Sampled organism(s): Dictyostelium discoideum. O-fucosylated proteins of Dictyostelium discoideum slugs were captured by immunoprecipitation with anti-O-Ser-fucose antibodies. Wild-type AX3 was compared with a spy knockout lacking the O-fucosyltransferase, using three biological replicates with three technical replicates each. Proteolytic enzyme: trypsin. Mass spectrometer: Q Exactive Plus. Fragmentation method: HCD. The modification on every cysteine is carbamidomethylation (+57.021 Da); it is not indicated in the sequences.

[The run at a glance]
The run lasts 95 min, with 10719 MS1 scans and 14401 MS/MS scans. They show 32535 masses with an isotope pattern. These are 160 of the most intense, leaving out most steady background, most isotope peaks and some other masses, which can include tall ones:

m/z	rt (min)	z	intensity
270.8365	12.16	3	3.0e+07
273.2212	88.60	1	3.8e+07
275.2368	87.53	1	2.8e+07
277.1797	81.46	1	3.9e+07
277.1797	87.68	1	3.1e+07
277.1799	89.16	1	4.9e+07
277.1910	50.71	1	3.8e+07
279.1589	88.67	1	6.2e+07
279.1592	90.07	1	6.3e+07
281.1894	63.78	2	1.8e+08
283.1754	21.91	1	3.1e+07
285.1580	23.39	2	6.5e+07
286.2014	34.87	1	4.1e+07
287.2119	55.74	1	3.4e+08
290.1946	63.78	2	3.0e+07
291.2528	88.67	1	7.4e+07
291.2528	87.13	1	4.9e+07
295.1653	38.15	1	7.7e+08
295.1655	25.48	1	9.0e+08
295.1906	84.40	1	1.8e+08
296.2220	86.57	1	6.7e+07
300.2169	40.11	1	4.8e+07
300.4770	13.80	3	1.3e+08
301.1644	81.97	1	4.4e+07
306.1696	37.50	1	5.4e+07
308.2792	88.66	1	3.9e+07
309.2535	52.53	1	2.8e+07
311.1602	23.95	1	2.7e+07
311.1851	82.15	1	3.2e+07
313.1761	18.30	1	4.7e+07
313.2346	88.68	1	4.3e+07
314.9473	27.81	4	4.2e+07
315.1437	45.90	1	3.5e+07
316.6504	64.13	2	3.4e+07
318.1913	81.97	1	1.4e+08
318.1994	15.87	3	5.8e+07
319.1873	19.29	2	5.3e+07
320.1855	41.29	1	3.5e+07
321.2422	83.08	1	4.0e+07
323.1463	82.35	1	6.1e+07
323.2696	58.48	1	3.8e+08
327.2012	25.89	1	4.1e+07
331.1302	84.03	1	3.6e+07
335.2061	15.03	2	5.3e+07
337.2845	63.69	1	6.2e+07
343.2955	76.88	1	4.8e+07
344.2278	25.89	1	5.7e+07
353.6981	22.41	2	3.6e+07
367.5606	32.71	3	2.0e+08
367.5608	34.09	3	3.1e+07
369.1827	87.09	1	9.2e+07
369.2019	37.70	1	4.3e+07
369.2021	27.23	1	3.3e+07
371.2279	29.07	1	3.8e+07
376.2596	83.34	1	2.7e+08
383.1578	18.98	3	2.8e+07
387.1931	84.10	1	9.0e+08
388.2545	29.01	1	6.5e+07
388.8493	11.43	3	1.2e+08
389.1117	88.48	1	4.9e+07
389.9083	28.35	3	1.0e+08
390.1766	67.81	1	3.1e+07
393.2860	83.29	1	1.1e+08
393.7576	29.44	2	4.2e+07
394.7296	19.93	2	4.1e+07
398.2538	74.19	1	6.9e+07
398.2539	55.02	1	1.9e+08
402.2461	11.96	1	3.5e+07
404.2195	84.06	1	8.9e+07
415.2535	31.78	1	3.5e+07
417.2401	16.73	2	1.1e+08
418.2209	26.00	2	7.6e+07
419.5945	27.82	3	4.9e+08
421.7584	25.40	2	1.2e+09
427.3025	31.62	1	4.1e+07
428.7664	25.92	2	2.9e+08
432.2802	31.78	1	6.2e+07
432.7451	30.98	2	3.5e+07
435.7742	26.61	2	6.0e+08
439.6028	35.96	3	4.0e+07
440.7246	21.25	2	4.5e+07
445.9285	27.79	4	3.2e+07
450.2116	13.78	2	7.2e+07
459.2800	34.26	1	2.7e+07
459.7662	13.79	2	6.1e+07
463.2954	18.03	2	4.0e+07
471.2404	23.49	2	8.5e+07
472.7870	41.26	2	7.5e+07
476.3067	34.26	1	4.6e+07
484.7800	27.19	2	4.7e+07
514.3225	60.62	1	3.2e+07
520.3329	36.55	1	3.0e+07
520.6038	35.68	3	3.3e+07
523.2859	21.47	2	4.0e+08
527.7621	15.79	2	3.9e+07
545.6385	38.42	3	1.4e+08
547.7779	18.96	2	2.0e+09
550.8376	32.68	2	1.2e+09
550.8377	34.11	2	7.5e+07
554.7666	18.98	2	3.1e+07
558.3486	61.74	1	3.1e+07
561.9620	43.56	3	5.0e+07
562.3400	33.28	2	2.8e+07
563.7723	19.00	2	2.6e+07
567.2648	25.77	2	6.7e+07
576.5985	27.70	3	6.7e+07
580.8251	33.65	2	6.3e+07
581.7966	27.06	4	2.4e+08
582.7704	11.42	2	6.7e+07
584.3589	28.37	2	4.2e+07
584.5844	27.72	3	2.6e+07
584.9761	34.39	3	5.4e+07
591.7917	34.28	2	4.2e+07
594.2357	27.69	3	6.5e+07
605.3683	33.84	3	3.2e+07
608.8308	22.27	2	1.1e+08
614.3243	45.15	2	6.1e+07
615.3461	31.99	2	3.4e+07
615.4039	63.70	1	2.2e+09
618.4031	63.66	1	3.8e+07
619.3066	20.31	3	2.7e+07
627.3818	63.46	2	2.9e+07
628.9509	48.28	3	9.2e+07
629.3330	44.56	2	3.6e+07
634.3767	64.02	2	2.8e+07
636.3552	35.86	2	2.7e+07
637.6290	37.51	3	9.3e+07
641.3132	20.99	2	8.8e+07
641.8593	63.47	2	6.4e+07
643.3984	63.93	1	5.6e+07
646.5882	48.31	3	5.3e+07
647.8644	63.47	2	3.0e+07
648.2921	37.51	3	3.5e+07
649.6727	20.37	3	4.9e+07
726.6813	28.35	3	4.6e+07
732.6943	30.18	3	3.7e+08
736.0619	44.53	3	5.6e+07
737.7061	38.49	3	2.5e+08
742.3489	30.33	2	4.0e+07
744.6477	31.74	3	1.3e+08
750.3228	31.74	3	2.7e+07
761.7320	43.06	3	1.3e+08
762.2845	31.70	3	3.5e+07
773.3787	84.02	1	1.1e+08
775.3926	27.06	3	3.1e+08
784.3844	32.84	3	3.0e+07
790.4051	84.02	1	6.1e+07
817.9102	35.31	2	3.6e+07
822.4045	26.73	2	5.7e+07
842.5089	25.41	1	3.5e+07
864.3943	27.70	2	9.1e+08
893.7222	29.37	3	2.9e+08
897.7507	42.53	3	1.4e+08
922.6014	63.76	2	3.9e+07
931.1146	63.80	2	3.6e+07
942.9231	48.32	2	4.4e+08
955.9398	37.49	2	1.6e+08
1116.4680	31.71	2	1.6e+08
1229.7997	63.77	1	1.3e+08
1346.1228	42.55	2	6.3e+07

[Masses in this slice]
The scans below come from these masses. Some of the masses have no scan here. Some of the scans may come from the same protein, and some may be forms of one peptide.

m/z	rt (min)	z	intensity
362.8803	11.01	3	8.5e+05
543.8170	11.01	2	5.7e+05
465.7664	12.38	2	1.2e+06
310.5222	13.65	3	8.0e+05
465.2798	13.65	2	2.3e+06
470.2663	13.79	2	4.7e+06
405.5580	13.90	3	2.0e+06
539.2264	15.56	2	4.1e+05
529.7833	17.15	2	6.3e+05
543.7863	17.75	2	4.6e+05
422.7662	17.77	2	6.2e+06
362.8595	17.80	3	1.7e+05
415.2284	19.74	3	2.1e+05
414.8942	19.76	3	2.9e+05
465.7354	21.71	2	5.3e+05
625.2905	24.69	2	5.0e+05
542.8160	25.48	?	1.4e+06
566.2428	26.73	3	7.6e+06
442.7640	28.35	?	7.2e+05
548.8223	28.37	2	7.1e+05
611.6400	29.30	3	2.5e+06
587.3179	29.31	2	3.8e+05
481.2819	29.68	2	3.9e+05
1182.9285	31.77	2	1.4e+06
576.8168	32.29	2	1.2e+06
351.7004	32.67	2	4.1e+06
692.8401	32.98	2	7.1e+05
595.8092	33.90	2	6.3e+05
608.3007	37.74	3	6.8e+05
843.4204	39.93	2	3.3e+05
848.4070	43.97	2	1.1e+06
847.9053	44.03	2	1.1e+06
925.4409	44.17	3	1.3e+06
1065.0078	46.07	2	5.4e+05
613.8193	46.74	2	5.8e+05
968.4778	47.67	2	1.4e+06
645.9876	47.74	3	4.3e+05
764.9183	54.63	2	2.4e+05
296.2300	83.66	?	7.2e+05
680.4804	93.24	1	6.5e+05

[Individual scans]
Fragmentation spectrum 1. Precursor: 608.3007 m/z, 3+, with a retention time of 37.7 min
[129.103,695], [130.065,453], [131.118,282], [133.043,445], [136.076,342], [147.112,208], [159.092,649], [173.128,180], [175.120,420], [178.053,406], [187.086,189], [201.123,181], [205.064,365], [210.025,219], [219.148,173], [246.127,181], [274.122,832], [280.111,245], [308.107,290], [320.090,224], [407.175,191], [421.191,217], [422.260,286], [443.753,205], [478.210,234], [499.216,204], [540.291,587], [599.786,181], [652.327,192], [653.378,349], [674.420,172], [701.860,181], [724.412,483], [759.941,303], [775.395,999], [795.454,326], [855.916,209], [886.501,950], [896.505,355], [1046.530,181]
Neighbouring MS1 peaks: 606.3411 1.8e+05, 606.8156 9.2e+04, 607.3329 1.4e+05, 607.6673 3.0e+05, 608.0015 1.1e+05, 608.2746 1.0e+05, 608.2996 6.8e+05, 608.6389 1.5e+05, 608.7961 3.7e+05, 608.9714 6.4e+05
Fragment annotation: 147.11 (y1+) | 674.42 (y6+) | 886.50 (y8+) | 443.75 (y8++) | 1046.53 (y9+) | 652.33 (y11++) | 701.86 (y12++) | 775.40 (y13++) | 274.12 (b2+) | 421.19 (b3+) | 129.10 (y1-H2O+) | 246.13 (a2+) | 407.18 (int CFV) | 478.21 (int CFVA) | 499.22 (int PDTAN) | 133.04 (imm C(cam)) | 159.09 (imm W)
Candidates:
* ICFVAWCPDTANIKK [90%]

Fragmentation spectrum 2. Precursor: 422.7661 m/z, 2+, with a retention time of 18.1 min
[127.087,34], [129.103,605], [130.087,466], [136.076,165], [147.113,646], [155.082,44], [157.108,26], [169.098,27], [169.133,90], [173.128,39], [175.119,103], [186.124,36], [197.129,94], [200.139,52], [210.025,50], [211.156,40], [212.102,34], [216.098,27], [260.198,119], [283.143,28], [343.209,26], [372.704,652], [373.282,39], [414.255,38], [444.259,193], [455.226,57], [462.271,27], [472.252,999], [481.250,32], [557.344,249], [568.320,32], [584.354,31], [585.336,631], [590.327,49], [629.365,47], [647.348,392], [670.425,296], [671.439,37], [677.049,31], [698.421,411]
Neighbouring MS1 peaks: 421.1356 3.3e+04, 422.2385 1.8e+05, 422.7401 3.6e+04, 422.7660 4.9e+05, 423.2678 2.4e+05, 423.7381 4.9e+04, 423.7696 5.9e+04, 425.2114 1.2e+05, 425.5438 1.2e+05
Fragment annotation: 147.11 (y1+) | 260.20 (y2+) | 373.28 (y3+) | 343.21 (b3+) | 472.25 (b4+) | 585.34 (b5+) | 698.42 (b6+) | 129.10 (y1-H2O+) | 130.09 (y1-NH3+) | 455.23 (b4-NH3+) | 444.26 (a4+) | 557.34 (a5+) | 670.43 (a6+) | 414.26 (precursor-NH3++)
Candidates:
* RVSELLK [90%]

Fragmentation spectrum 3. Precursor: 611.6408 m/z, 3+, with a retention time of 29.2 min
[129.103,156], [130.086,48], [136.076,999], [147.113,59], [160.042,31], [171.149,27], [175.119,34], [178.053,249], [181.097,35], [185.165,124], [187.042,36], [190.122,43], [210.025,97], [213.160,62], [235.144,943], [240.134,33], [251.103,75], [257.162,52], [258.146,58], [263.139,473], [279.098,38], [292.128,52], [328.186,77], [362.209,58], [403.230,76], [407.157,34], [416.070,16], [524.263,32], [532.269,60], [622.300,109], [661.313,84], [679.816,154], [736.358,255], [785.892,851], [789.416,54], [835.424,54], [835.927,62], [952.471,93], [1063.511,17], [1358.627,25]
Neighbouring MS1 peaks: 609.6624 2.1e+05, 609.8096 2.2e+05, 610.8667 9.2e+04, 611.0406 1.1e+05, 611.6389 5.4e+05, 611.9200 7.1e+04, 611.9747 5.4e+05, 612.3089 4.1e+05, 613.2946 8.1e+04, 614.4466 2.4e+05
Fragment annotation: 147.11 (y1+) | 403.23 (y4+) | 532.27 (y5+) | 661.31 (y6+) | 789.42 (y7+) | 952.47 (y8+) | 622.30 (y10++) | 1358.63 (y11+) | 679.82 (y11++) | 736.36 (y12++) | 785.89 (y13++) | 524.26 (y13+++) | 835.42 (y14++) | 263.14 (b2+) | 362.21 (b3+) | 129.10 (y1-H2O+) | 130.09 (y1-NH3+) | 257.16 (y2-H2O+) | 258.15 (y2-NH3+) | 1063.51 (y9-NH3+) | 235.14 (a2+) | 185.17 (int VL-CO) | 213.16 (int VL) | 251.10 (int DY-CO) | 279.10 (int DY) | 292.13 (int YQ) | 328.19 (int VLD) | 407.16 (int DYQ) | 136.08 (imm Y) | 835.93 (y14++ M+1)
Candidates:
* YVVLDYQYKEEGAQK [99%]

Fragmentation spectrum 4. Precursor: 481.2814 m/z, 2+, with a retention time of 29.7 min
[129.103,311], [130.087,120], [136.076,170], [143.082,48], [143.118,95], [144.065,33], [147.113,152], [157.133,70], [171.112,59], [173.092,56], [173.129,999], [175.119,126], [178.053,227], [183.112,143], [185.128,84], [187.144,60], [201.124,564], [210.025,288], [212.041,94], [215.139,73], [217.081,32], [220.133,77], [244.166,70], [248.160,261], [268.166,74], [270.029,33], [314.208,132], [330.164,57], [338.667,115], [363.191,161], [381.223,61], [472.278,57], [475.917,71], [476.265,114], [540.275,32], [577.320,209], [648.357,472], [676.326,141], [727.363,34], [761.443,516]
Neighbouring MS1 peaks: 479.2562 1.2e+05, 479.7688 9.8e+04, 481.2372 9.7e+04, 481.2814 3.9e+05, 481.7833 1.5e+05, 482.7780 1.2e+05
Fragment annotation: 147.11 (y1+) | 248.16 (y2+) | 363.19 (y3+) | 577.32 (y5+) | 648.36 (y6+) | 761.44 (y7+) | 381.22 (y7++) | 201.12 (b2+) | 314.21 (b3+) | 129.10 (y1-H2O+) | 130.09 (y1-NH3+) | 183.11 (b2-H2O+) | 173.13 (a2+) | 472.28 (precursor-H2O++) | 157.13 (int IA-CO) | 173.09 (int AT) | 185.13 (int IA) | 187.14 (int TI-CO) | 215.14 (int TI) | 217.08 (int DT) | 330.16 (int TID)
Candidates:
* SLIATIDTK [99%]

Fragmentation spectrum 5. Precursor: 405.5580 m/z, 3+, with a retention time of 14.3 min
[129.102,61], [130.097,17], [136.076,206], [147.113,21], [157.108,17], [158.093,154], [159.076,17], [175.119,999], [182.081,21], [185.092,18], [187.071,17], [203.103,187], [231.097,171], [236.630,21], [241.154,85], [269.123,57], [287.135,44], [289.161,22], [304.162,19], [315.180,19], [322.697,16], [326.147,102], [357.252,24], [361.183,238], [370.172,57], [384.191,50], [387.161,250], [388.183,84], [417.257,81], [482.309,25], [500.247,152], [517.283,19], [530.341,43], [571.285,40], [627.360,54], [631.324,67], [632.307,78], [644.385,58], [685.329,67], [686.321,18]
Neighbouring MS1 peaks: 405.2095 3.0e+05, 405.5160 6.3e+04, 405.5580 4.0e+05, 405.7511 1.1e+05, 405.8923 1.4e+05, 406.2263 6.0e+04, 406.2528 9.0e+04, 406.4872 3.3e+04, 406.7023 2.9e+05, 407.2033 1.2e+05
Fragment annotation: none made
Candidates: no peptide assigned

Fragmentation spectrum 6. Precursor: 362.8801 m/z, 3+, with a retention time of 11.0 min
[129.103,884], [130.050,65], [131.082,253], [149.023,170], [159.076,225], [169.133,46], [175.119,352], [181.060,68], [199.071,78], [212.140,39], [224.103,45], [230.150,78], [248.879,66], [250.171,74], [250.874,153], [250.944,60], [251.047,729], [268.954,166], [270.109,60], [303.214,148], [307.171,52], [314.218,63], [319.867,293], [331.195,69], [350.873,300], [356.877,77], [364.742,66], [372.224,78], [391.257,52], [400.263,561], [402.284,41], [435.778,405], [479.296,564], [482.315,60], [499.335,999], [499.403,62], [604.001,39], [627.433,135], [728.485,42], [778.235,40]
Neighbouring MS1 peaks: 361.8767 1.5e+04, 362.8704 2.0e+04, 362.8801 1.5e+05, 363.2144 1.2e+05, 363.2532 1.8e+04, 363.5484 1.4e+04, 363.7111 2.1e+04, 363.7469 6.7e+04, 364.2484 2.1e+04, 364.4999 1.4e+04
Fragment annotation: 175.12 (y1+) | 303.21 (y2+) | 402.28 (y3+) | 499.34 (y4+) | 250.17 (y4++) | 627.43 (y5+) | 314.22 (y5++) | 728.49 (y6+) | 364.74 (y6++) | 400.26 (y7++) | 435.78 (y8++) | 479.30 (y9++) | 319.87 (y9+++) | 130.05 (b1+) | 482.32 (y4-NH3+) | 391.26 (y7-H2O++) | 199.07 (b2-H2O+) | 270.11 (b3-H2O+) | 356.88 (precursor-H2O+++) | 131.08 (int SA-CO) | 159.08 (int SA) | 212.14 (int TK-H2O) | 230.15 (int TK) | 372.22 (int AATK)
Candidates:
* (+42.01)-SSAATKPVKR [99%]

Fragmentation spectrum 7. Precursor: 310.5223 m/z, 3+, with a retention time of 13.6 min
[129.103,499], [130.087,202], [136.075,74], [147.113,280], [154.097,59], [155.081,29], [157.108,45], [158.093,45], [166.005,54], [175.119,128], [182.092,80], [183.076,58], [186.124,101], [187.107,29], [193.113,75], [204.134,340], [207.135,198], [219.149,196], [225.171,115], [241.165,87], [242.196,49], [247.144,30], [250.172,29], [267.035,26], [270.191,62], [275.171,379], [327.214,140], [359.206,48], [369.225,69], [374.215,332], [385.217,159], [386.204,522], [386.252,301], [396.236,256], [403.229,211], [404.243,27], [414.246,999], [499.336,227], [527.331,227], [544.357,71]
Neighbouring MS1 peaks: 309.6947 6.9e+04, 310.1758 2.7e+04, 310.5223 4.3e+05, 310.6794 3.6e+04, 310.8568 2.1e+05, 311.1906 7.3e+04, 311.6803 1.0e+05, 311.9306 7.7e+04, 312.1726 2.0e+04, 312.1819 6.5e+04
Fragment annotation: 147.11 (y1+) | 204.13 (y2+) | 275.17 (y3+) | 403.23 (y4+) | 270.19 (b2+) | 327.21 (b3+) | 414.25 (b4+) | 527.33 (b5+) | 129.10 (y1-H2O+) | 130.09 (y1-NH3+) | 186.12 (y2-H2O+) | 187.11 (y2-NH3+) | 385.22 (y4-H2O+) | 386.20 (y4-NH3+) | 396.24 (b4-H2O+) | 242.20 (a2+) | 386.25 (a4+) | 499.34 (a5+)
Candidates:
* RLGSIQAGK [99%]

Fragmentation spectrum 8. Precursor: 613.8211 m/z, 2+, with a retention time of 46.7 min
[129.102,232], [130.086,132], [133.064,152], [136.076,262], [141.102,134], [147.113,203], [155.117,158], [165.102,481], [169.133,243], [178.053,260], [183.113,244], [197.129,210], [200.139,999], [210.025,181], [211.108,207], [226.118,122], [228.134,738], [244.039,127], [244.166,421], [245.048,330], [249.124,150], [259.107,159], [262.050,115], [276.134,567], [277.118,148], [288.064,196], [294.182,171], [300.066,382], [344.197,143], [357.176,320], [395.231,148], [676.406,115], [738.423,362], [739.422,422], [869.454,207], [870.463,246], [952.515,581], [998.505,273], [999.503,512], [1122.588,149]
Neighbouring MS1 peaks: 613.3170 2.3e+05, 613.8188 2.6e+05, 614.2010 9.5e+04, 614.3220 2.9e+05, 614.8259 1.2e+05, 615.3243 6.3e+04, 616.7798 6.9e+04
Fragment annotation: 147.11 (y1+) | 294.18 (y2+) | 395.23 (y3+) | 738.42 (y6+) | 869.45 (y7+) | 998.51 (y8+) | 228.13 (b2+) | 357.18 (b3+) | 129.10 (y1-H2O+) | 130.09 (y1-NH3+) | 211.11 (b2-NH3+) | 200.14 (a2+) | 344.20 (int PVF) | 739.42 (y6+ M+1) | 870.46 (y7+ M+1) | 999.50 (y8+ M+1)
Candidates:
* NLEMPVFTFK via the M+1 peak [99%]

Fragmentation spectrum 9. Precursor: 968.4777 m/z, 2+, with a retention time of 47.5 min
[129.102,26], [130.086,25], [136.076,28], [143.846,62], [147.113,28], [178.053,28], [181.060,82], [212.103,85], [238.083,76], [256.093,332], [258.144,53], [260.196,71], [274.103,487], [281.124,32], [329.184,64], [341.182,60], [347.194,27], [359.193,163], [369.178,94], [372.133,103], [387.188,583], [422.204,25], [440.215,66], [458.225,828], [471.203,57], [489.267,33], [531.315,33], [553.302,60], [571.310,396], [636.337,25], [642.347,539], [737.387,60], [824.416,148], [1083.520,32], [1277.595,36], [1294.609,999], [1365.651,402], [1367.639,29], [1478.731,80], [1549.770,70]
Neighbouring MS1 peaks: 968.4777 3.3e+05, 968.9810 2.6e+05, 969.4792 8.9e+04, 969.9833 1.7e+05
Fragment annotation: 147.11 (y1+) | 260.20 (y2+) | 489.27 (y4+) | 636.34 (y5+) | 737.39 (y6+) | 824.42 (y7+) | 1083.52 (y9+) | 1294.61 (y11+) | 1365.65 (y12+) | 1478.73 (y13+) | 1549.77 (y14+) | 274.10 (b3+) | 387.19 (b4+) | 458.23 (b5+) | 571.31 (b6+) | 642.35 (b7+) | 129.10 (y1-H2O+) | 130.09 (y1-NH3+) | 1277.60 (y11-NH3+) | 256.09 (b3-H2O+) | 369.18 (b4-H2O+) | 440.22 (b5-H2O+) | 553.30 (b6-H2O+) | 359.19 (a4+) | 212.10 (int PN) | 258.14 (int SGI) | 329.18 (int SGIA) | 372.13 (int PNC) | 471.20 (int PNCV)
Candidates:
* (+42.01)-SSGIALAPNCVSTFNDLK [99%]

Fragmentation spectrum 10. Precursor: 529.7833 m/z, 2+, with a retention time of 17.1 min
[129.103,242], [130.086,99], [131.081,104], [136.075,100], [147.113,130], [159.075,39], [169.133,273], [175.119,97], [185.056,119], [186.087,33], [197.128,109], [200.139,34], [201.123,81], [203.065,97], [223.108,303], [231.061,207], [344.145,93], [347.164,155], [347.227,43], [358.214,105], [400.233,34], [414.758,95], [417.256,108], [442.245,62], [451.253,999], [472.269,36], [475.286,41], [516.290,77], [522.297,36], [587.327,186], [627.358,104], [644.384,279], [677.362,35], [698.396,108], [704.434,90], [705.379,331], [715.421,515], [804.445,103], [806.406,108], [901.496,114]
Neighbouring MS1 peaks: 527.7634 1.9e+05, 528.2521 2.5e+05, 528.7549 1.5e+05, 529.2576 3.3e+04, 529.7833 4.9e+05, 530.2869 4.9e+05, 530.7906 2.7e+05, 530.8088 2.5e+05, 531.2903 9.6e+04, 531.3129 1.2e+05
Fragment annotation: 147.11 (y1+) | 417.26 (y3+) | 644.38 (y5+) | 715.42 (y6+) | 358.21 (y6++) | 414.76 (y7++) | 472.27 (y8++) | 231.06 (b2+) | 344.15 (b3+) | 129.10 (y1-H2O+) | 130.09 (y1-NH3+) | 400.23 (y3-NH3+) | 627.36 (y5-NH3+) | 698.40 (y6-NH3+) | 203.07 (a2+)
Candidates:
* DDIANINRK [98%]
Probable second peptide in the scan: SAPVTEGATVK, charge 2, m/z 530.29; its peaks: 159.08 (b2+) | 347.23 (y3+) | 475.29 (y5+) | 705.38 (y7+) | 804.45 (y8+) | 901.50 (y9+)

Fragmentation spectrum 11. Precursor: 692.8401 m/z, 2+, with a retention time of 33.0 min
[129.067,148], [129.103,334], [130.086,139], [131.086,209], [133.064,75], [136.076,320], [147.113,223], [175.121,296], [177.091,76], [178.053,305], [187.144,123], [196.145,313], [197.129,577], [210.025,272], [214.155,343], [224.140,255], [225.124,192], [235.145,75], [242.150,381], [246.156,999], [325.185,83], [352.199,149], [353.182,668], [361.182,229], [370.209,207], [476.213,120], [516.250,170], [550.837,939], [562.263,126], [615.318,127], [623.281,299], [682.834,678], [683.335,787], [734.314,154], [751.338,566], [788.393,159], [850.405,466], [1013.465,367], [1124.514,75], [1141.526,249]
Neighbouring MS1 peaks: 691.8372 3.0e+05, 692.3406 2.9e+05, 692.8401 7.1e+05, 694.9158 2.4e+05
Fragment annotation: 175.12 (y1+) | 246.16 (y2+) | 361.18 (y3+) | 476.21 (y4+) | 623.28 (y5+) | 751.34 (y6+) | 850.41 (y7+) | 1013.47 (y8+) | 1141.53 (y9+) | 242.15 (b2+) | 370.21 (b3+) | 734.31 (y6-NH3+) | 1124.51 (y9-NH3+) | 562.26 (y9-H2O++) | 224.14 (b2-H2O+) | 225.12 (b2-NH3+) | 352.20 (b3-H2O+) | 353.18 (b3-NH3+) | 516.25 (b4-NH3+) | 615.32 (b5-NH3+) | 214.16 (a2+) | 682.83 (precursor-H2O++) | 136.08 (imm Y) | 683.34 (precursor-H2O++ M+1)
Candidates:
* QLQYVQFDDAR via the M+2 peak [99%]

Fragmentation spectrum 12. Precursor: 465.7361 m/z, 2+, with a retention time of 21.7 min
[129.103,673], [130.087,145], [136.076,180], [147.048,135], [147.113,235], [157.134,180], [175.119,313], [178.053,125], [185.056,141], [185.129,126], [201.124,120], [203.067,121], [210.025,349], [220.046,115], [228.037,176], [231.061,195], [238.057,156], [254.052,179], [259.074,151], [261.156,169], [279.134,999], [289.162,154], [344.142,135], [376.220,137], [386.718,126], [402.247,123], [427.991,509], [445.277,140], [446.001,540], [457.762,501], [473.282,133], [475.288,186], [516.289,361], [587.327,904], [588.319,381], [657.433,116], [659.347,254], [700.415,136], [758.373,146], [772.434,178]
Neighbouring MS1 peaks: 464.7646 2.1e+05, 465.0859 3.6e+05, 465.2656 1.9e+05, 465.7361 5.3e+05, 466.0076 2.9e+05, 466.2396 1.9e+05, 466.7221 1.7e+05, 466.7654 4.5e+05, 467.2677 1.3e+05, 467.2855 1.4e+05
Relative to scan 10, this peptide measures about 128.09 Da lighter. Shared peaks include scan 10's b2+ and b3+. Shifted by that mass: scan 10's y3+ to 289.16 (y2+ here), y5+ to 516.29 (y4+ here), y6+ to 587.33 (y5+ here).
Fragment annotation: 175.12 (y1+) | 289.16 (y2+) | 402.25 (y3+) | 516.29 (y4+) | 587.33 (y5+) | 700.42 (y6+) | 231.06 (b2+) | 344.14 (b3+) | 203.07 (a2+)
Candidates:
* DDIANINR [95%]

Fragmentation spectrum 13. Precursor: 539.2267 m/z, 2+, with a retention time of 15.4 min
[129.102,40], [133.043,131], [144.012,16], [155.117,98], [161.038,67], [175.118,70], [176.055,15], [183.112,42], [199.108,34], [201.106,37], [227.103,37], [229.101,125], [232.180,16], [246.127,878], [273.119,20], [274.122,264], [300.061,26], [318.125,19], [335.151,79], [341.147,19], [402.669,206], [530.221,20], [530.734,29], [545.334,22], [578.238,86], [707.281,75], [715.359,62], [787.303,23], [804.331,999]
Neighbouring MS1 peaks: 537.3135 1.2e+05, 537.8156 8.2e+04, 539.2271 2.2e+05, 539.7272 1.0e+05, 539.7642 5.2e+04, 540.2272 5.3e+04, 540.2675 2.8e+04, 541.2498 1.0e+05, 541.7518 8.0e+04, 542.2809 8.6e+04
Fragment annotation: 175.12 (y1+) | 335.15 (y2+) | 578.24 (y4+) | 707.28 (y5+) | 804.33 (y6+) | 402.67 (y6++) | 274.12 (b2+) | 318.13 (y2-NH3+) | 787.30 (y6-NH3+) | 133.04 (a1+) | 246.13 (a2+) | 530.22 (precursor-H2O++) | 199.11 (int PE-CO) | 227.10 (int PE) | 341.15 (int PEN)
Candidates:
* CLPENECR [99%]

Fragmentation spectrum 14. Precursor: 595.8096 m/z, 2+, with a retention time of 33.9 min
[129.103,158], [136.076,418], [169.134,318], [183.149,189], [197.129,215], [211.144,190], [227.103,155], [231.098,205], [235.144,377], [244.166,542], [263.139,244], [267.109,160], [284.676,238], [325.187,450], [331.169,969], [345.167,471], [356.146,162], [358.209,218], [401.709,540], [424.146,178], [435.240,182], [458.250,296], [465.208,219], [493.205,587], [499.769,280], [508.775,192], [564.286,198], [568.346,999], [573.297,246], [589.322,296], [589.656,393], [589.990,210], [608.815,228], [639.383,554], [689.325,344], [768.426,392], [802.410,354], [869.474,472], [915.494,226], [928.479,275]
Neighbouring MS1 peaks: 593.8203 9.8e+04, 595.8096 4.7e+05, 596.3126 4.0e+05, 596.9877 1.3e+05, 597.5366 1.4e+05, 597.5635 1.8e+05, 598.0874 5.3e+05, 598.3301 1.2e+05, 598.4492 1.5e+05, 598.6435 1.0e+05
Fragment annotation: none made
Candidates: unknown

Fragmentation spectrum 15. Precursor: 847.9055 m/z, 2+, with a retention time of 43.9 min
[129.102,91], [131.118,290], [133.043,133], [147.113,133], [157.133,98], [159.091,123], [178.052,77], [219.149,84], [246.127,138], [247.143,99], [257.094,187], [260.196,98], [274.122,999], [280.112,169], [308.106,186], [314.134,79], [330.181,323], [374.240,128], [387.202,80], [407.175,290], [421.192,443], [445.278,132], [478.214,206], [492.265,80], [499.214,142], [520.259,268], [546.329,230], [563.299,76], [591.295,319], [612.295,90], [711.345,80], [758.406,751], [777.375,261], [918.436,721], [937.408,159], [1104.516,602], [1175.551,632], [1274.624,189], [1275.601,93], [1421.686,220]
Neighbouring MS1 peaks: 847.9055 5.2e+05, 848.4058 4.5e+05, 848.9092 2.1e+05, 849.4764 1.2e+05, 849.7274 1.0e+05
Relative to scan 1, the neutral mass is about 128.08 Da lighter. Recurring here: that scan's b2+, b3+ and y1+. Shifted by that mass, divided by the ion's charge: that scan's y6+ to 546.33 (y5+ here), y8+ to 758.41 (y7+ here), y9+ to 918.44 (y8+ here), y13++ to 711.35 (y12++ here).
Fragment annotation: 147.11 (y1+) | 260.20 (y2+) | 374.24 (y3+) | 445.28 (y4+) | 546.33 (y5+) | 758.41 (y7+) | 918.44 (y8+) | 1104.52 (y9+) | 1175.55 (y10+) | 1274.62 (y11+) | 1421.69 (y12+) | 711.35 (y12++) | 274.12 (b2+) | 421.19 (b3+) | 520.26 (b4+) | 591.30 (b5+) | 777.38 (b6+) | 937.41 (b7+) | 129.10 (y1-H2O+) | 246.13 (a2+) | 492.27 (a4+) | 563.30 (a5+) | 219.15 (int FV-CO) | 247.14 (int FV) | 280.11 (int CF-CO) | 308.11 (int CF) | 314.13 (int PDT) | 407.18 (int CFV) | 478.21 (int CFVA) | 499.21 (int PDTAN) | 612.30 (int PDTANI) | 133.04 (imm C(cam)) | 159.09 (imm W)
Candidates:
* ICFVAWCPDTANIK [99%]

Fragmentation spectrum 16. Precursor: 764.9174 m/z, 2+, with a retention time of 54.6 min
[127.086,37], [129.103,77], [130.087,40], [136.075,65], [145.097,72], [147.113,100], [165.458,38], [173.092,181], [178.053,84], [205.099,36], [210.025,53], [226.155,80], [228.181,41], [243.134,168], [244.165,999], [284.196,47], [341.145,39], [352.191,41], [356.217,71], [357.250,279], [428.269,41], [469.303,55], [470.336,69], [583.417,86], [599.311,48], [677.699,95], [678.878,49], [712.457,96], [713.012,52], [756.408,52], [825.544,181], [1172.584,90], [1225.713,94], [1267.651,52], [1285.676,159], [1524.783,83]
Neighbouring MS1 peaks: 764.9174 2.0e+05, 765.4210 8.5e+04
Fragment annotation: 147.11 (y1+) | 244.17 (y2+) | 357.25 (y3+) | 470.34 (y4+) | 583.42 (y5+) | 712.46 (y6+) | 825.54 (y7+) | 1225.71 (y11+) | 678.88 (y12++) | 173.09 (b2+) | 1172.58 (b11+) | 1285.68 (b12+) | 129.10 (y1-H2O+) | 130.09 (y1-NH3+) | 226.16 (y2-H2O+) | 1267.65 (b12-H2O+) | 145.10 (a2+) | 756.41 (precursor-NH3++) | 243.13 (int LE) | 284.20 (int GLL) | 356.22 (int LLE) | 469.30 (int LLEI)
Candidates:
* ATMDDGLLEIIIPK [99%]

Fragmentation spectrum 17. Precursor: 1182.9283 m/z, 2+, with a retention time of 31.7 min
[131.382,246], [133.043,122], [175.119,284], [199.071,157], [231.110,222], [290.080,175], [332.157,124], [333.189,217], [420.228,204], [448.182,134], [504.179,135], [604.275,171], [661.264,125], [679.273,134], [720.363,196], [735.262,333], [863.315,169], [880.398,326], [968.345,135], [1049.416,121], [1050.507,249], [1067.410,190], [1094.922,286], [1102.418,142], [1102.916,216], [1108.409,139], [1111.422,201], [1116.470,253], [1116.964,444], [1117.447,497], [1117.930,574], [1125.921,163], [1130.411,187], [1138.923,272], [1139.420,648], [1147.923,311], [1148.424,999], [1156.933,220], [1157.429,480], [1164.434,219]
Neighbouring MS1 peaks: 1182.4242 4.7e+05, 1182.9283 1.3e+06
Fragment annotation: none made
Candidates: no confident match

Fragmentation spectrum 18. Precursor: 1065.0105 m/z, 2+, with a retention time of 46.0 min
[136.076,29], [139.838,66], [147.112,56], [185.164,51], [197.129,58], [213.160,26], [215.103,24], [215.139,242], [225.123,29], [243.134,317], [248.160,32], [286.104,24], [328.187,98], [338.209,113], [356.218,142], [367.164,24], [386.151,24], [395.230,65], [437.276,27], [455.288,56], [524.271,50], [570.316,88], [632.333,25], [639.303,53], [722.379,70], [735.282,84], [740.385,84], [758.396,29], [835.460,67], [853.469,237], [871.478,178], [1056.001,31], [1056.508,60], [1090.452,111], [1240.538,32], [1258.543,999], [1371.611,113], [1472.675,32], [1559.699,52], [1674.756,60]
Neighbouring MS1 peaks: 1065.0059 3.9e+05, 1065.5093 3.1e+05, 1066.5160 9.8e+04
Fragment annotation: 147.11 (y1+) | 248.16 (y2+) | 395.23 (y3+) | 524.27 (y4+) | 639.30 (y5+) | 1090.45 (y9+) | 1258.54 (y11+) | 1371.61 (y12+) | 1472.68 (y13+) | 1559.70 (y14+) | 1674.76 (y15+) | 243.13 (b2+) | 356.22 (b3+) | 455.29 (b4+) | 570.32 (b5+) | 758.40 (b7+) | 871.48 (b8+) | 1240.54 (y11-H2O+) | 225.12 (b2-H2O+) | 338.21 (b3-H2O+) | 437.28 (b4-H2O+) | 740.39 (b7-H2O+) | 853.47 (b8-H2O+) | 215.14 (a2+) | 1056.00 (precursor-H2O++) | 1056.51 (precursor-NH3++) | 185.16 (int IV-CO) | 213.16 (int IV) | 215.10 (int VD) | 328.19 (int IVD) | 386.15 (int PAGC)
Candidates:
* EIIVDSTLPAGCSFDEFTK [99%]

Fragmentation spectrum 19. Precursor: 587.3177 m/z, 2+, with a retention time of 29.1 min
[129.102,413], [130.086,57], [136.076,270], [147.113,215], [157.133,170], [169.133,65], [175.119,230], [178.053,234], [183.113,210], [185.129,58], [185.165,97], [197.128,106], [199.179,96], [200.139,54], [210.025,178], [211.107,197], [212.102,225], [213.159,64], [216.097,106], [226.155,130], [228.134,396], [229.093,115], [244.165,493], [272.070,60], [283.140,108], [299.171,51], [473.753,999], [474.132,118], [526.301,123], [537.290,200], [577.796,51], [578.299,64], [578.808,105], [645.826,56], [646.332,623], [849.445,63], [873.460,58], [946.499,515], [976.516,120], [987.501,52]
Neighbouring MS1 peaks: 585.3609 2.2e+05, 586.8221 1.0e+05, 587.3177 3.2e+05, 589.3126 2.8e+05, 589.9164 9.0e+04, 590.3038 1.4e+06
Fragment annotation: 147.11 (y1+) | 244.17 (y2+) | 849.45 (y8+) | 946.50 (y9+) | 473.75 (y9++) | 228.13 (b2+) | 129.10 (y1-H2O+) | 130.09 (y1-NH3+) | 226.16 (y2-H2O+) | 211.11 (b2-NH3+) | 200.14 (a2+) | 578.81 (precursor-NH3++) | 169.13 (int VP-CO) | 197.13 (int VP) | 212.10 (int NP) | 283.14 (int PNA)
Candidates:
* LNPNASSFVPK [80%]
Probable second peptide in the scan: AINNLPTCIR, charge 2, m/z 586.32; its peaks: 175.12 (y1+) | 185.13 (b2+) | 299.17 (b3+) | 526.30 (b5+) | 646.33 (y5+) | 873.46 (y7+) | 987.50 (y8+)

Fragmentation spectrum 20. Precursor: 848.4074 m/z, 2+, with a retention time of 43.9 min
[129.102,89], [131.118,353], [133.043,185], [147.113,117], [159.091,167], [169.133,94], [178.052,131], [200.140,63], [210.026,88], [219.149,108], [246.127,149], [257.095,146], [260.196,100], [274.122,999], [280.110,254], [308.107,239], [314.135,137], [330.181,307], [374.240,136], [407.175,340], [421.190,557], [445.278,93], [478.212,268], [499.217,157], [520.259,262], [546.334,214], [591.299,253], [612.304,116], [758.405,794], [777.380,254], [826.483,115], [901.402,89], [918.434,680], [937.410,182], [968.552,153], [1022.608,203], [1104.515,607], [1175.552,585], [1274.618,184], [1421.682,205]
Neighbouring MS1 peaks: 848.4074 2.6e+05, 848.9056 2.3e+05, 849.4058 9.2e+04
Fragment annotation: 147.11 (y1+) | 260.20 (y2+) | 374.24 (y3+) | 445.28 (y4+) | 758.41 (y7+) | 918.43 (y8+) | 1104.52 (y9+) | 1175.55 (y10+) | 1274.62 (y11+) | 1421.68 (y12+) | 274.12 (b2+) | 421.19 (b3+) | 520.26 (b4+) | 591.30 (b5+) | 777.38 (b6+) | 937.41 (b7+) | 129.10 (y1-H2O+) | 901.40 (y8-NH3+) | 246.13 (a2+) | 280.11 (int CF-CO) | 308.11 (int CF) | 314.14 (int PDT) | 407.18 (int CFV) | 478.21 (int CFVA) | 499.22 (int PDTAN) | 612.30 (int PDTANI) | 133.04 (imm C(cam)) | 159.09 (imm W)
Candidates:
* ICFVAWCPDTANIK via the M+1 peak [99%]

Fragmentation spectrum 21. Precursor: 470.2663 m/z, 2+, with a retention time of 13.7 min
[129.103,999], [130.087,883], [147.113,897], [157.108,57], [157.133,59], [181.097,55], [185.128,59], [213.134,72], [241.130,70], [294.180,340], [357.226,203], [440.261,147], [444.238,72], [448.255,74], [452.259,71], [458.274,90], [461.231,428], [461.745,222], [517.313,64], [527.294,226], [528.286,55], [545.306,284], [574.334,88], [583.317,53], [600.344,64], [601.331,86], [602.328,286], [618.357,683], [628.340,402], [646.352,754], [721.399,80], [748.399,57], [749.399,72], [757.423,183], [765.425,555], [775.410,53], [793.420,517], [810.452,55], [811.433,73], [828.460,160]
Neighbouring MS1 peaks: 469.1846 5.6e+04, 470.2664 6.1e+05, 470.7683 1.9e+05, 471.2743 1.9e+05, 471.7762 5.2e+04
Fragment annotation: 147.11 (y1+) | 294.18 (y2+) | 583.32 (y5+) | 357.23 (b3+) | 458.27 (b4+) | 545.31 (b5+) | 646.35 (b6+) | 793.42 (b7+) | 129.10 (y1-H2O+) | 130.09 (y1-NH3+) | 765.43 (y7-H2O+) | 241.13 (b2-NH3+) | 440.26 (b4-H2O+) | 527.29 (b5-H2O+) | 528.29 (b5-NH3+) | 628.34 (b6-H2O+) | 775.41 (b7-H2O+) | 517.31 (a5+) | 618.36 (a6+)
Candidates:
* RTVTSTFK [99%]

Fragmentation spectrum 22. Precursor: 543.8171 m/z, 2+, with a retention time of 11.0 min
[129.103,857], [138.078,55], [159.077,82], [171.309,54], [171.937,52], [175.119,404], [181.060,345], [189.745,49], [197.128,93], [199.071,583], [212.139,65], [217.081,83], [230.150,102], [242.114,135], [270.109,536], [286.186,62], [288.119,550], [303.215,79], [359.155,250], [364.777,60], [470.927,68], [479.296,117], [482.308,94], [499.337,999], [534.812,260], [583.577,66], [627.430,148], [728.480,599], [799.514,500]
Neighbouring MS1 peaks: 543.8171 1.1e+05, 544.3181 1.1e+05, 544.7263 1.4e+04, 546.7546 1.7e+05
Same neutral mass as scan 6, at another charge and at about the same time. Recurring here: scan 6's y1+, y2+, y4+, y5+, y6+ and y9++.
Fragment annotation: 175.12 (y1+) | 303.22 (y2+) | 499.34 (y4+) | 627.43 (y5+) | 728.48 (y6+) | 799.51 (y7+) | 479.30 (y9++) | 217.08 (b2+) | 288.12 (b3+) | 359.16 (b4+) | 286.19 (y2-NH3+) | 482.31 (y4-NH3+) | 199.07 (b2-H2O+) | 270.11 (b3-H2O+) | 534.81 (precursor-H2O++) | 159.08 (int SA) | 197.13 (int PV) | 212.14 (int TK-H2O) | 230.15 (int TK)
Candidates:
* (+42.01)-SSAATKPVKR [99%]

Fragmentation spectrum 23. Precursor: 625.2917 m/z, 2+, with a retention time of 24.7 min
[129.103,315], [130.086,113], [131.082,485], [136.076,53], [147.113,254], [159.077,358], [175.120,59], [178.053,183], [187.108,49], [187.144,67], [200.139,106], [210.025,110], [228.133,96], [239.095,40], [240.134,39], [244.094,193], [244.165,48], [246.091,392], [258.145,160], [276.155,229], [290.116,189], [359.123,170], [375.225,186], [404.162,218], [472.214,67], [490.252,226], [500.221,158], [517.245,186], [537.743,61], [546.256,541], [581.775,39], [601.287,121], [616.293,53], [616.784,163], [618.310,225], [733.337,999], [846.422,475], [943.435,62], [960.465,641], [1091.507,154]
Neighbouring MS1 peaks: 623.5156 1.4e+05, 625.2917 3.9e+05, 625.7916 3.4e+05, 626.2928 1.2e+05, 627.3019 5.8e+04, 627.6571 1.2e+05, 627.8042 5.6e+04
Fragment annotation: 147.11 (y1+) | 276.16 (y2+) | 375.23 (y3+) | 490.25 (y4+) | 618.31 (y5+) | 733.34 (y6+) | 846.42 (y7+) | 960.47 (y8+) | 1091.51 (y9+) | 546.26 (y9++) | 581.78 (y10++) | 159.08 (b2+) | 290.12 (b3+) | 404.16 (b4+) | 517.25 (b5+) | 129.10 (y1-H2O+) | 130.09 (y1-NH3+) | 258.15 (y2-H2O+) | 601.29 (y5-NH3+) | 943.44 (y8-NH3+) | 537.74 (y9-NH3++) | 500.22 (b5-NH3+) | 131.08 (a2+) | 616.78 (precursor-NH3++) | 200.14 (int NI-CO) | 228.13 (int NI) | 244.09 (int DQ) | 246.09 (int MN) | 359.12 (int DQD)
Candidates:
* SAMNIDQDVEK [99%]

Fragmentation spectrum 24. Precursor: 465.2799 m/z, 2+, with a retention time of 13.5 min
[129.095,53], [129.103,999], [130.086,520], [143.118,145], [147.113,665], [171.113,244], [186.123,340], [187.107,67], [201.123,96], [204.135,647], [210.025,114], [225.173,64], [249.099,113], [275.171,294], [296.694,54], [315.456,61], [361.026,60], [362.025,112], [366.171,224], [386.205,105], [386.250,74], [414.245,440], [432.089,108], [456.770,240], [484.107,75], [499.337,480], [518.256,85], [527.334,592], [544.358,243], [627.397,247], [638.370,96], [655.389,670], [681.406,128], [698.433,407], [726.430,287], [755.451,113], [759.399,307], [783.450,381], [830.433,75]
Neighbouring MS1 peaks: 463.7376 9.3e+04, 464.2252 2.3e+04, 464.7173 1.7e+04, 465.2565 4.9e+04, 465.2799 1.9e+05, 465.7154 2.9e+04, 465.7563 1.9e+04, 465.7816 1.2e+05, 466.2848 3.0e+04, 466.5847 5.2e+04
The same neutral mass as scan 7, in a different charge state and at about the same time. The peaks in common include that scan's b4+, b5+, y1+, y2+ and y3+.
Fragment annotation: 147.11 (y1+) | 204.14 (y2+) | 275.17 (y3+) | 414.25 (b4+) | 527.33 (b5+) | 655.39 (b6+) | 726.43 (b7+) | 783.45 (b8+) | 129.10 (y1-H2O+) | 130.09 (y1-NH3+) | 186.12 (y2-H2O+) | 187.11 (y2-NH3+) | 386.21 (y4-NH3+) | 755.45 (y8-H2O+) | 638.37 (b6-NH3+) | 386.25 (a4+) | 499.34 (a5+) | 627.40 (a6+) | 698.43 (a7+) | 456.77 (precursor-NH3++) | 143.12 (int LG-CO) | 171.11 (int LG) | 201.12 (int SI)
Candidates:
* RLGSIQAGK [98%]

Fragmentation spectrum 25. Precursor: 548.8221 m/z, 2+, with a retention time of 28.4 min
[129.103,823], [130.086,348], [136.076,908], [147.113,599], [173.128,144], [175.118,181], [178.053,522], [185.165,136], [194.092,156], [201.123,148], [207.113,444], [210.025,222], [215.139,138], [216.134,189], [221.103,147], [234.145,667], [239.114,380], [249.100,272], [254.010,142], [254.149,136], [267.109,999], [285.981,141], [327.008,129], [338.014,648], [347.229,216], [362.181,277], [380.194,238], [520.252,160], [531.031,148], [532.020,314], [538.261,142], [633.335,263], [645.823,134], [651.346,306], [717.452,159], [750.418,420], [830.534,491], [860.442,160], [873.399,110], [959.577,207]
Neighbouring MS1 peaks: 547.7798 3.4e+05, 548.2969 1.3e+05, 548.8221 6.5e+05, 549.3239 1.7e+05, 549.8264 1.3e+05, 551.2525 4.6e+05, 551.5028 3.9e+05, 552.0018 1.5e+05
Fragment annotation: 147.11 (y1+) | 234.15 (y2+) | 347.23 (y3+) | 717.45 (y7+) | 830.53 (y8+) | 959.58 (y9+) | 267.11 (b2+) | 380.19 (b3+) | 538.26 (b5+) | 651.35 (b6+) | 750.42 (b7+) | 129.10 (y1-H2O+) | 130.09 (y1-NH3+) | 216.13 (y2-H2O+) | 249.10 (b2-H2O+) | 362.18 (b3-H2O+) | 520.25 (b5-H2O+) | 633.34 (b6-H2O+) | 239.11 (a2+) | 173.13 (int SL-CO) | 201.12 (int SL)
Candidates:
* HELASLVLSK [99%]

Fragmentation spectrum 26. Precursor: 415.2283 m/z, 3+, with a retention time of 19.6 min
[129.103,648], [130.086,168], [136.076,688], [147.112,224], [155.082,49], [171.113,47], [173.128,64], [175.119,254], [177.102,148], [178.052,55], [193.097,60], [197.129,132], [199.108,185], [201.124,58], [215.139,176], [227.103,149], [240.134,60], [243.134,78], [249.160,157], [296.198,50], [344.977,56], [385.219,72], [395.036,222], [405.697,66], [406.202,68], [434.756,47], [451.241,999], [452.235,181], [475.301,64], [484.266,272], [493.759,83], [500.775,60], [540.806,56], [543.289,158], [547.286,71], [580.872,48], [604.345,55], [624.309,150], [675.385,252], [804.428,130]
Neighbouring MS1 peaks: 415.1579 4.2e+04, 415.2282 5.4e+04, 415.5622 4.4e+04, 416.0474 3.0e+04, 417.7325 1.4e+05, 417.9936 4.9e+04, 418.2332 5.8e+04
Fragment annotation: 147.11 (y1+) | 475.30 (y4+) | 604.35 (y5+) | 675.39 (y6+) | 804.43 (y7+) | 451.24 (y8++) | 500.78 (y9++) | 243.13 (b2+) | 129.10 (y1-H2O+) | 130.09 (y1-NH3+) | 215.14 (a2+)
Candidates:
* ELVPEAETARK via the M+1 peak [99%]

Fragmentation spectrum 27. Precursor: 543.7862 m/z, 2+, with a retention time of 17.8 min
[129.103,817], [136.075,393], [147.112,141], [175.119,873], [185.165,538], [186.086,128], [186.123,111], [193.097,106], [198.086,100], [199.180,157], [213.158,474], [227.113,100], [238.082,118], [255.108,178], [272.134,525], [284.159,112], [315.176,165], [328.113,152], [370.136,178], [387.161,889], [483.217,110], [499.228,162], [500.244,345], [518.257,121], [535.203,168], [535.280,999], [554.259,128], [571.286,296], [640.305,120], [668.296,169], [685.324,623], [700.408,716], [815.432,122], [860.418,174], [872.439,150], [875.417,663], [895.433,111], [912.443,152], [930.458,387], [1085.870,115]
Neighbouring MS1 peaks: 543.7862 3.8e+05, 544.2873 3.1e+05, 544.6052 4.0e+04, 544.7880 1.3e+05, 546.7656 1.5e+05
Compared with scan 12, the neutral mass is about 156.10 Da heavier. The peaks in common include that scan's y1+ and y6+. Shifted by that mass: scan 12's b2+ to 387.16 (b3+ here), b3+ to 500.24 (b4+ here).
Fragment annotation: 175.12 (y1+) | 700.41 (y6+) | 815.43 (y7+) | 930.46 (y8+) | 272.13 (b2+) | 387.16 (b3+) | 500.24 (b4+) | 571.29 (b5+) | 685.32 (b6+) | 912.44 (b8+) | 255.11 (b2-NH3+) | 370.14 (b3-NH3+) | 483.22 (b4-NH3+) | 554.26 (b5-NH3+) | 668.30 (b6-NH3+) | 895.43 (b8-NH3+) | 186.09 (int AN)
Candidates:
* RDDIANINR [99%]

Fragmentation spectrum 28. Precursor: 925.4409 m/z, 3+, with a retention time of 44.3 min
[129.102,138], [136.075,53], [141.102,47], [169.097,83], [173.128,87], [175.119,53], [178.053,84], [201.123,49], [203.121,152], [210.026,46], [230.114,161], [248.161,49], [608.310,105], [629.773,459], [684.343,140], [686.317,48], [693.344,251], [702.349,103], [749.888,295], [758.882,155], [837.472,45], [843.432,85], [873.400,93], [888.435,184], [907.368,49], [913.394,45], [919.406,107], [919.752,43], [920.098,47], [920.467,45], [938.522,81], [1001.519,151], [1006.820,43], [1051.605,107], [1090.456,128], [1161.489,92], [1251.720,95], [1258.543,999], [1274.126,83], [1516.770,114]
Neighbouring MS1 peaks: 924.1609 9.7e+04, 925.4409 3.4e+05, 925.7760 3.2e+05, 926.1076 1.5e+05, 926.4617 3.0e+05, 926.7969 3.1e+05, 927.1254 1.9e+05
Compared with scan 18, this peptide measures about 645.29 Da heavier. The peaks in common include that scan's y2+, y9+ and y11+. Shifted by that mass: that scan's b2+ to 888.44 (b8+ here), b3+ to 1001.52 (b9+ here), b8+ to 1516.77 (b14+ here).
Fragment annotation: 248.16 (y2+) | 873.40 (y7+) | 1090.46 (y9+) | 1161.49 (y10+) | 1258.54 (y11+) | 629.77 (y11++) | 686.32 (y12++) | 201.12 (b2+) | 888.44 (b8+) | 1001.52 (b9+) | 608.31 (b11++) | 702.35 (b13++) | 1516.77 (b14+) | 758.88 (b14++) | 129.10 (y1-H2O+) | 693.34 (b13-H2O++) | 749.89 (b14-H2O++) | 173.13 (a2+) | 141.10 (int PA-CO) | 169.10 (int PA)
Candidates:
* ISDDSKEIIVDSTLPAGCSFDEFTK [90%]

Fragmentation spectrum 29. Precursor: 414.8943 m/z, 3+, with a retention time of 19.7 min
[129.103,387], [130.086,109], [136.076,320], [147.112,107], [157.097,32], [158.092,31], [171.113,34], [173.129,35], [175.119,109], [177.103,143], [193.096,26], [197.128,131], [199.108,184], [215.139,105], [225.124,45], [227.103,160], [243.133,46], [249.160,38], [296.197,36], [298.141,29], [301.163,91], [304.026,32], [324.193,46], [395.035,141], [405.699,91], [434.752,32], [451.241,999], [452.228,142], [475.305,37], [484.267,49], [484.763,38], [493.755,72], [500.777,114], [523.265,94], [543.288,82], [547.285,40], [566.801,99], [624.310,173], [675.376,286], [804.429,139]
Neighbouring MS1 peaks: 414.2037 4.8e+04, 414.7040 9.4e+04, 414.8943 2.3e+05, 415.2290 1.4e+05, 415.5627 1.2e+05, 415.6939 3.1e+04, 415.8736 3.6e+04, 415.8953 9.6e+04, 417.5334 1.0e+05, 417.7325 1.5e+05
Fragment annotation: 147.11 (y1+) | 475.31 (y4+) | 675.38 (y6+) | 804.43 (y7+) | 451.24 (y8++) | 301.16 (y8+++) | 500.78 (y9++) | 243.13 (b2+) | 129.10 (y1-H2O+) | 130.09 (y1-NH3+) | 225.12 (b2-H2O+) | 324.19 (b3-H2O+) | 215.14 (a2+) | 197.13 (int VP) | 199.11 (int PE-CO) | 227.10 (int PE) | 298.14 (int PEA)
Candidates:
* ELVPEAETARK [98%]

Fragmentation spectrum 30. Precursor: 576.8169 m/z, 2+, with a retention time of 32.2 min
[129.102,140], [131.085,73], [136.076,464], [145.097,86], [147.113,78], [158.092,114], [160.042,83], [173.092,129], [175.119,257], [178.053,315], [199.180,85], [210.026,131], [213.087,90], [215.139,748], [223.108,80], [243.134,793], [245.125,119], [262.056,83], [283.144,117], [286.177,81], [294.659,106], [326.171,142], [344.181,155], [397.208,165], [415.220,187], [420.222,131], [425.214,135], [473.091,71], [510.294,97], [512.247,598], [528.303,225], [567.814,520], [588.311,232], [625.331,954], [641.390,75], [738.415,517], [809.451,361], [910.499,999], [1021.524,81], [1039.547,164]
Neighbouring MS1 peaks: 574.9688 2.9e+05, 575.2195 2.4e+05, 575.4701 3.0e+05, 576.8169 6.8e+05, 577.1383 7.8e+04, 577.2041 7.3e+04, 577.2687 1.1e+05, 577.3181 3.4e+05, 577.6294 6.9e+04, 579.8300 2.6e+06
Fragment annotation: 175.12 (y1+) | 425.21 (y3+) | 512.25 (y4+) | 625.33 (y5+) | 738.42 (y6+) | 809.45 (y7+) | 910.50 (y8+) | 1039.55 (y9+) | 243.13 (b2+) | 344.18 (b3+) | 415.22 (b4+) | 528.30 (b5+) | 641.39 (b6+) | 158.09 (y1-NH3+) | 245.13 (y2-NH3+) | 1021.52 (y9-H2O+) | 326.17 (b3-H2O+) | 397.21 (b4-H2O+) | 510.29 (b5-H2O+) | 215.14 (a2+) | 567.81 (precursor-H2O++) | 145.10 (int TA-CO) | 173.09 (int TA) | 286.18 (int TAI) | 136.08 (imm Y)
Candidates:
* IETAILSYSR [99%]

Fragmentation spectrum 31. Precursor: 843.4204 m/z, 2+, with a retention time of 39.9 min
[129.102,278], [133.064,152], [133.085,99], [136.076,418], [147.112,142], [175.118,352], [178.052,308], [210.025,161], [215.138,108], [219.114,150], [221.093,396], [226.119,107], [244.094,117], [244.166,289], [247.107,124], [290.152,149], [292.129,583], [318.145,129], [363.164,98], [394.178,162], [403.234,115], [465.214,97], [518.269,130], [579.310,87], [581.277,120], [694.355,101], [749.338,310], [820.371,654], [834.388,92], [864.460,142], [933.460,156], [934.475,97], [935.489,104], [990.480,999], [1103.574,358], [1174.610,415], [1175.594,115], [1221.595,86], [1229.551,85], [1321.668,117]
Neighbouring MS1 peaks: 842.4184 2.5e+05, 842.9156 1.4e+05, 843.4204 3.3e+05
Fragment annotation: 175.12 (y1+) | 518.27 (y5+) | 749.34 (y7+) | 820.37 (y8+) | 933.46 (y9+) | 990.48 (y10+) | 1103.57 (y11+) | 1174.61 (y12+) | 1321.67 (y13+) | 221.09 (b2+) | 292.13 (b3+) | 363.16 (b4+) | 581.28 (b6+) | 694.36 (b7+) | 864.46 (b9+) | 935.49 (b10+) | 219.11 (int AF) | 290.15 (int AAF) | 403.23 (int AFAL) | 136.08 (imm Y)
Candidates:
* YGAAFALGIACAGTGQR via the M+2 peak [99%]

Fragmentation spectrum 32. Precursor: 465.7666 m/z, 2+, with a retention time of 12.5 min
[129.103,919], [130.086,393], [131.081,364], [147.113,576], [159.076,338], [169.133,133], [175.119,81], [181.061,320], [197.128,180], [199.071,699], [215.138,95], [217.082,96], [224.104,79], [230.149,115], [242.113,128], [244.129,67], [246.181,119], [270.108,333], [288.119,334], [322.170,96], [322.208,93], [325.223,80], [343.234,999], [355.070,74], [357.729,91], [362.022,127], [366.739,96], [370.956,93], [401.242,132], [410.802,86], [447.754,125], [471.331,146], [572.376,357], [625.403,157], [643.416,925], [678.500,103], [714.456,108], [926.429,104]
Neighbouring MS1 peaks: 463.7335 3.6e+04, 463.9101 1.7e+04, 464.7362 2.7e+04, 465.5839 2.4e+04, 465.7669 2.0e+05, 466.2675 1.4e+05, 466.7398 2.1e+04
Compared with scan 6, this peptide measures about 156.10 Da lighter. Shifted by that mass: that scan's y2+ to 147.11 (y1+ here), y3+ to 246.18 (y2+ here), y4+ to 343.23 (y3+ here), y5+ to 471.33 (y4+ here), y6+ to 572.38 (y5+ here).
Fragment annotation: 147.11 (y1+) | 246.18 (y2+) | 343.23 (y3+) | 471.33 (y4+) | 572.38 (y5+) | 643.42 (y6+) | 322.21 (y6++) | 714.46 (y7+) | 357.73 (y7++) | 401.24 (y8++) | 217.08 (b2+) | 288.12 (b3+) | 129.10 (y1-H2O+) | 130.09 (y1-NH3+) | 325.22 (y3-H2O+) | 625.40 (y6-H2O+) | 199.07 (b2-H2O+) | 270.11 (b3-H2O+) | 131.08 (int SA-CO) | 159.08 (int SA) | 169.13 (int PV-CO) | 197.13 (int PV) | 230.15 (int TK) | 244.13 (int AAT)
Candidates:
* (+42.01)-SSAATKPVK [99%]

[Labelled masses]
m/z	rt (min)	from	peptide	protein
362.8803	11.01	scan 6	(+42.01)-SSAATKPVKR	rpl36
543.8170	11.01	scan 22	(+42.01)-SSAATKPVKR	rpl36
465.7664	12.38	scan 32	(+42.01)-SSAATKPVK	rpl36
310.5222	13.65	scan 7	RLGSIQAGK	rpl36
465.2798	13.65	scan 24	RLGSIQAGK	rpl36
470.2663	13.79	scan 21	RTVTSTFK	rpl36
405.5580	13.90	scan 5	unlabelled	-
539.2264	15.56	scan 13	CLPENECR	cofA
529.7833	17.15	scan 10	DDIANINRK	rpl36
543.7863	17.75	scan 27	RDDIANINR	rpl36
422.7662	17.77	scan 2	RVSELLK	rpl36
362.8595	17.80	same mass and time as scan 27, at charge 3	RDDIANINR	rpl36
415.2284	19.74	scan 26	ELVPEAETARK via the M+1 peak	psmD1
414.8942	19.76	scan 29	ELVPEAETARK	psmD1
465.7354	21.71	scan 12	DDIANINR	rpl36
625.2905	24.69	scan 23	SAMNIDQDVEK	psmD1
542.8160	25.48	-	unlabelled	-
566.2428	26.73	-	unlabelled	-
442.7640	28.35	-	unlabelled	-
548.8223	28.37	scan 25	HELASLVLSK	psmD1
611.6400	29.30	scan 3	YVVLDYQYKEEGAQK	cofA
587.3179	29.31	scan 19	LNPNASSFVPK (uncertain)	erf3, if the peptide is right
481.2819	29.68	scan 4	SLIATIDTK	erf3
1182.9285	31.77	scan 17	unlabelled	-
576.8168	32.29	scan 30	IETAILSYSR	psmD1
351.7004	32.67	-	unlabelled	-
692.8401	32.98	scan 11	QLQYVQFDDAR via the M+2 peak	psmD1
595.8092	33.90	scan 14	unlabelled	-
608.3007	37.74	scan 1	ICFVAWCPDTANIKK	cofA
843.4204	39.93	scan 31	YGAAFALGIACAGTGQR via the M+2 peak	psmD1
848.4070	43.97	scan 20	ICFVAWCPDTANIK via the M+1 peak	cofA
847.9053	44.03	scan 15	ICFVAWCPDTANIK	cofA
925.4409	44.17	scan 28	ISDDSKEIIVDSTLPAGCSFDEFTK	cofA
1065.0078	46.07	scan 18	EIIVDSTLPAGCSFDEFTK	cofA
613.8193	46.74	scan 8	NLEMPVFTFK via the M+1 peak	psmD1
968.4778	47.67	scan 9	(+42.01)-SSGIALAPNCVSTFNDLK	cofA
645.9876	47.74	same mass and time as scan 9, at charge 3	(+42.01)-SSGIALAPNCVSTFNDLK	cofA
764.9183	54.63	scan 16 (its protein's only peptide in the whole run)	ATMDDGLLEIIIPK	hspK (rests on one peptide)
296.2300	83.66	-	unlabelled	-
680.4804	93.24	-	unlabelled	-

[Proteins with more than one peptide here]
- Scans 1, 3, 9, 13, 15, 18, 20 and 28: 7 peptides of Cofilin-1A (cofA, P0DJ26). These scans cover residues 2-19, 31-78 and 81-95 of its 137 residues.
- Scans 2, 6, 7, 10, 12, 21, 22, 24, 27 and 32: 8 peptides of Large ribosomal subunit protein eL36 (rpl36, Q55AQ9). These scans cover residues 2-11, 27-34, 61-67, 81-89 and 92-101 of its 105 residues.
- Scans 8, 11, 23, 25, 26, 29, 30 and 31: 7 peptides of 26S proteasome non-ATPase regulatory subunit 1 (psmD1, Q54JM5). These scans cover residues 60-69, 639-655, 690-700, 783-792, 817-826, 835-845 and 889-899 of its 975 residues.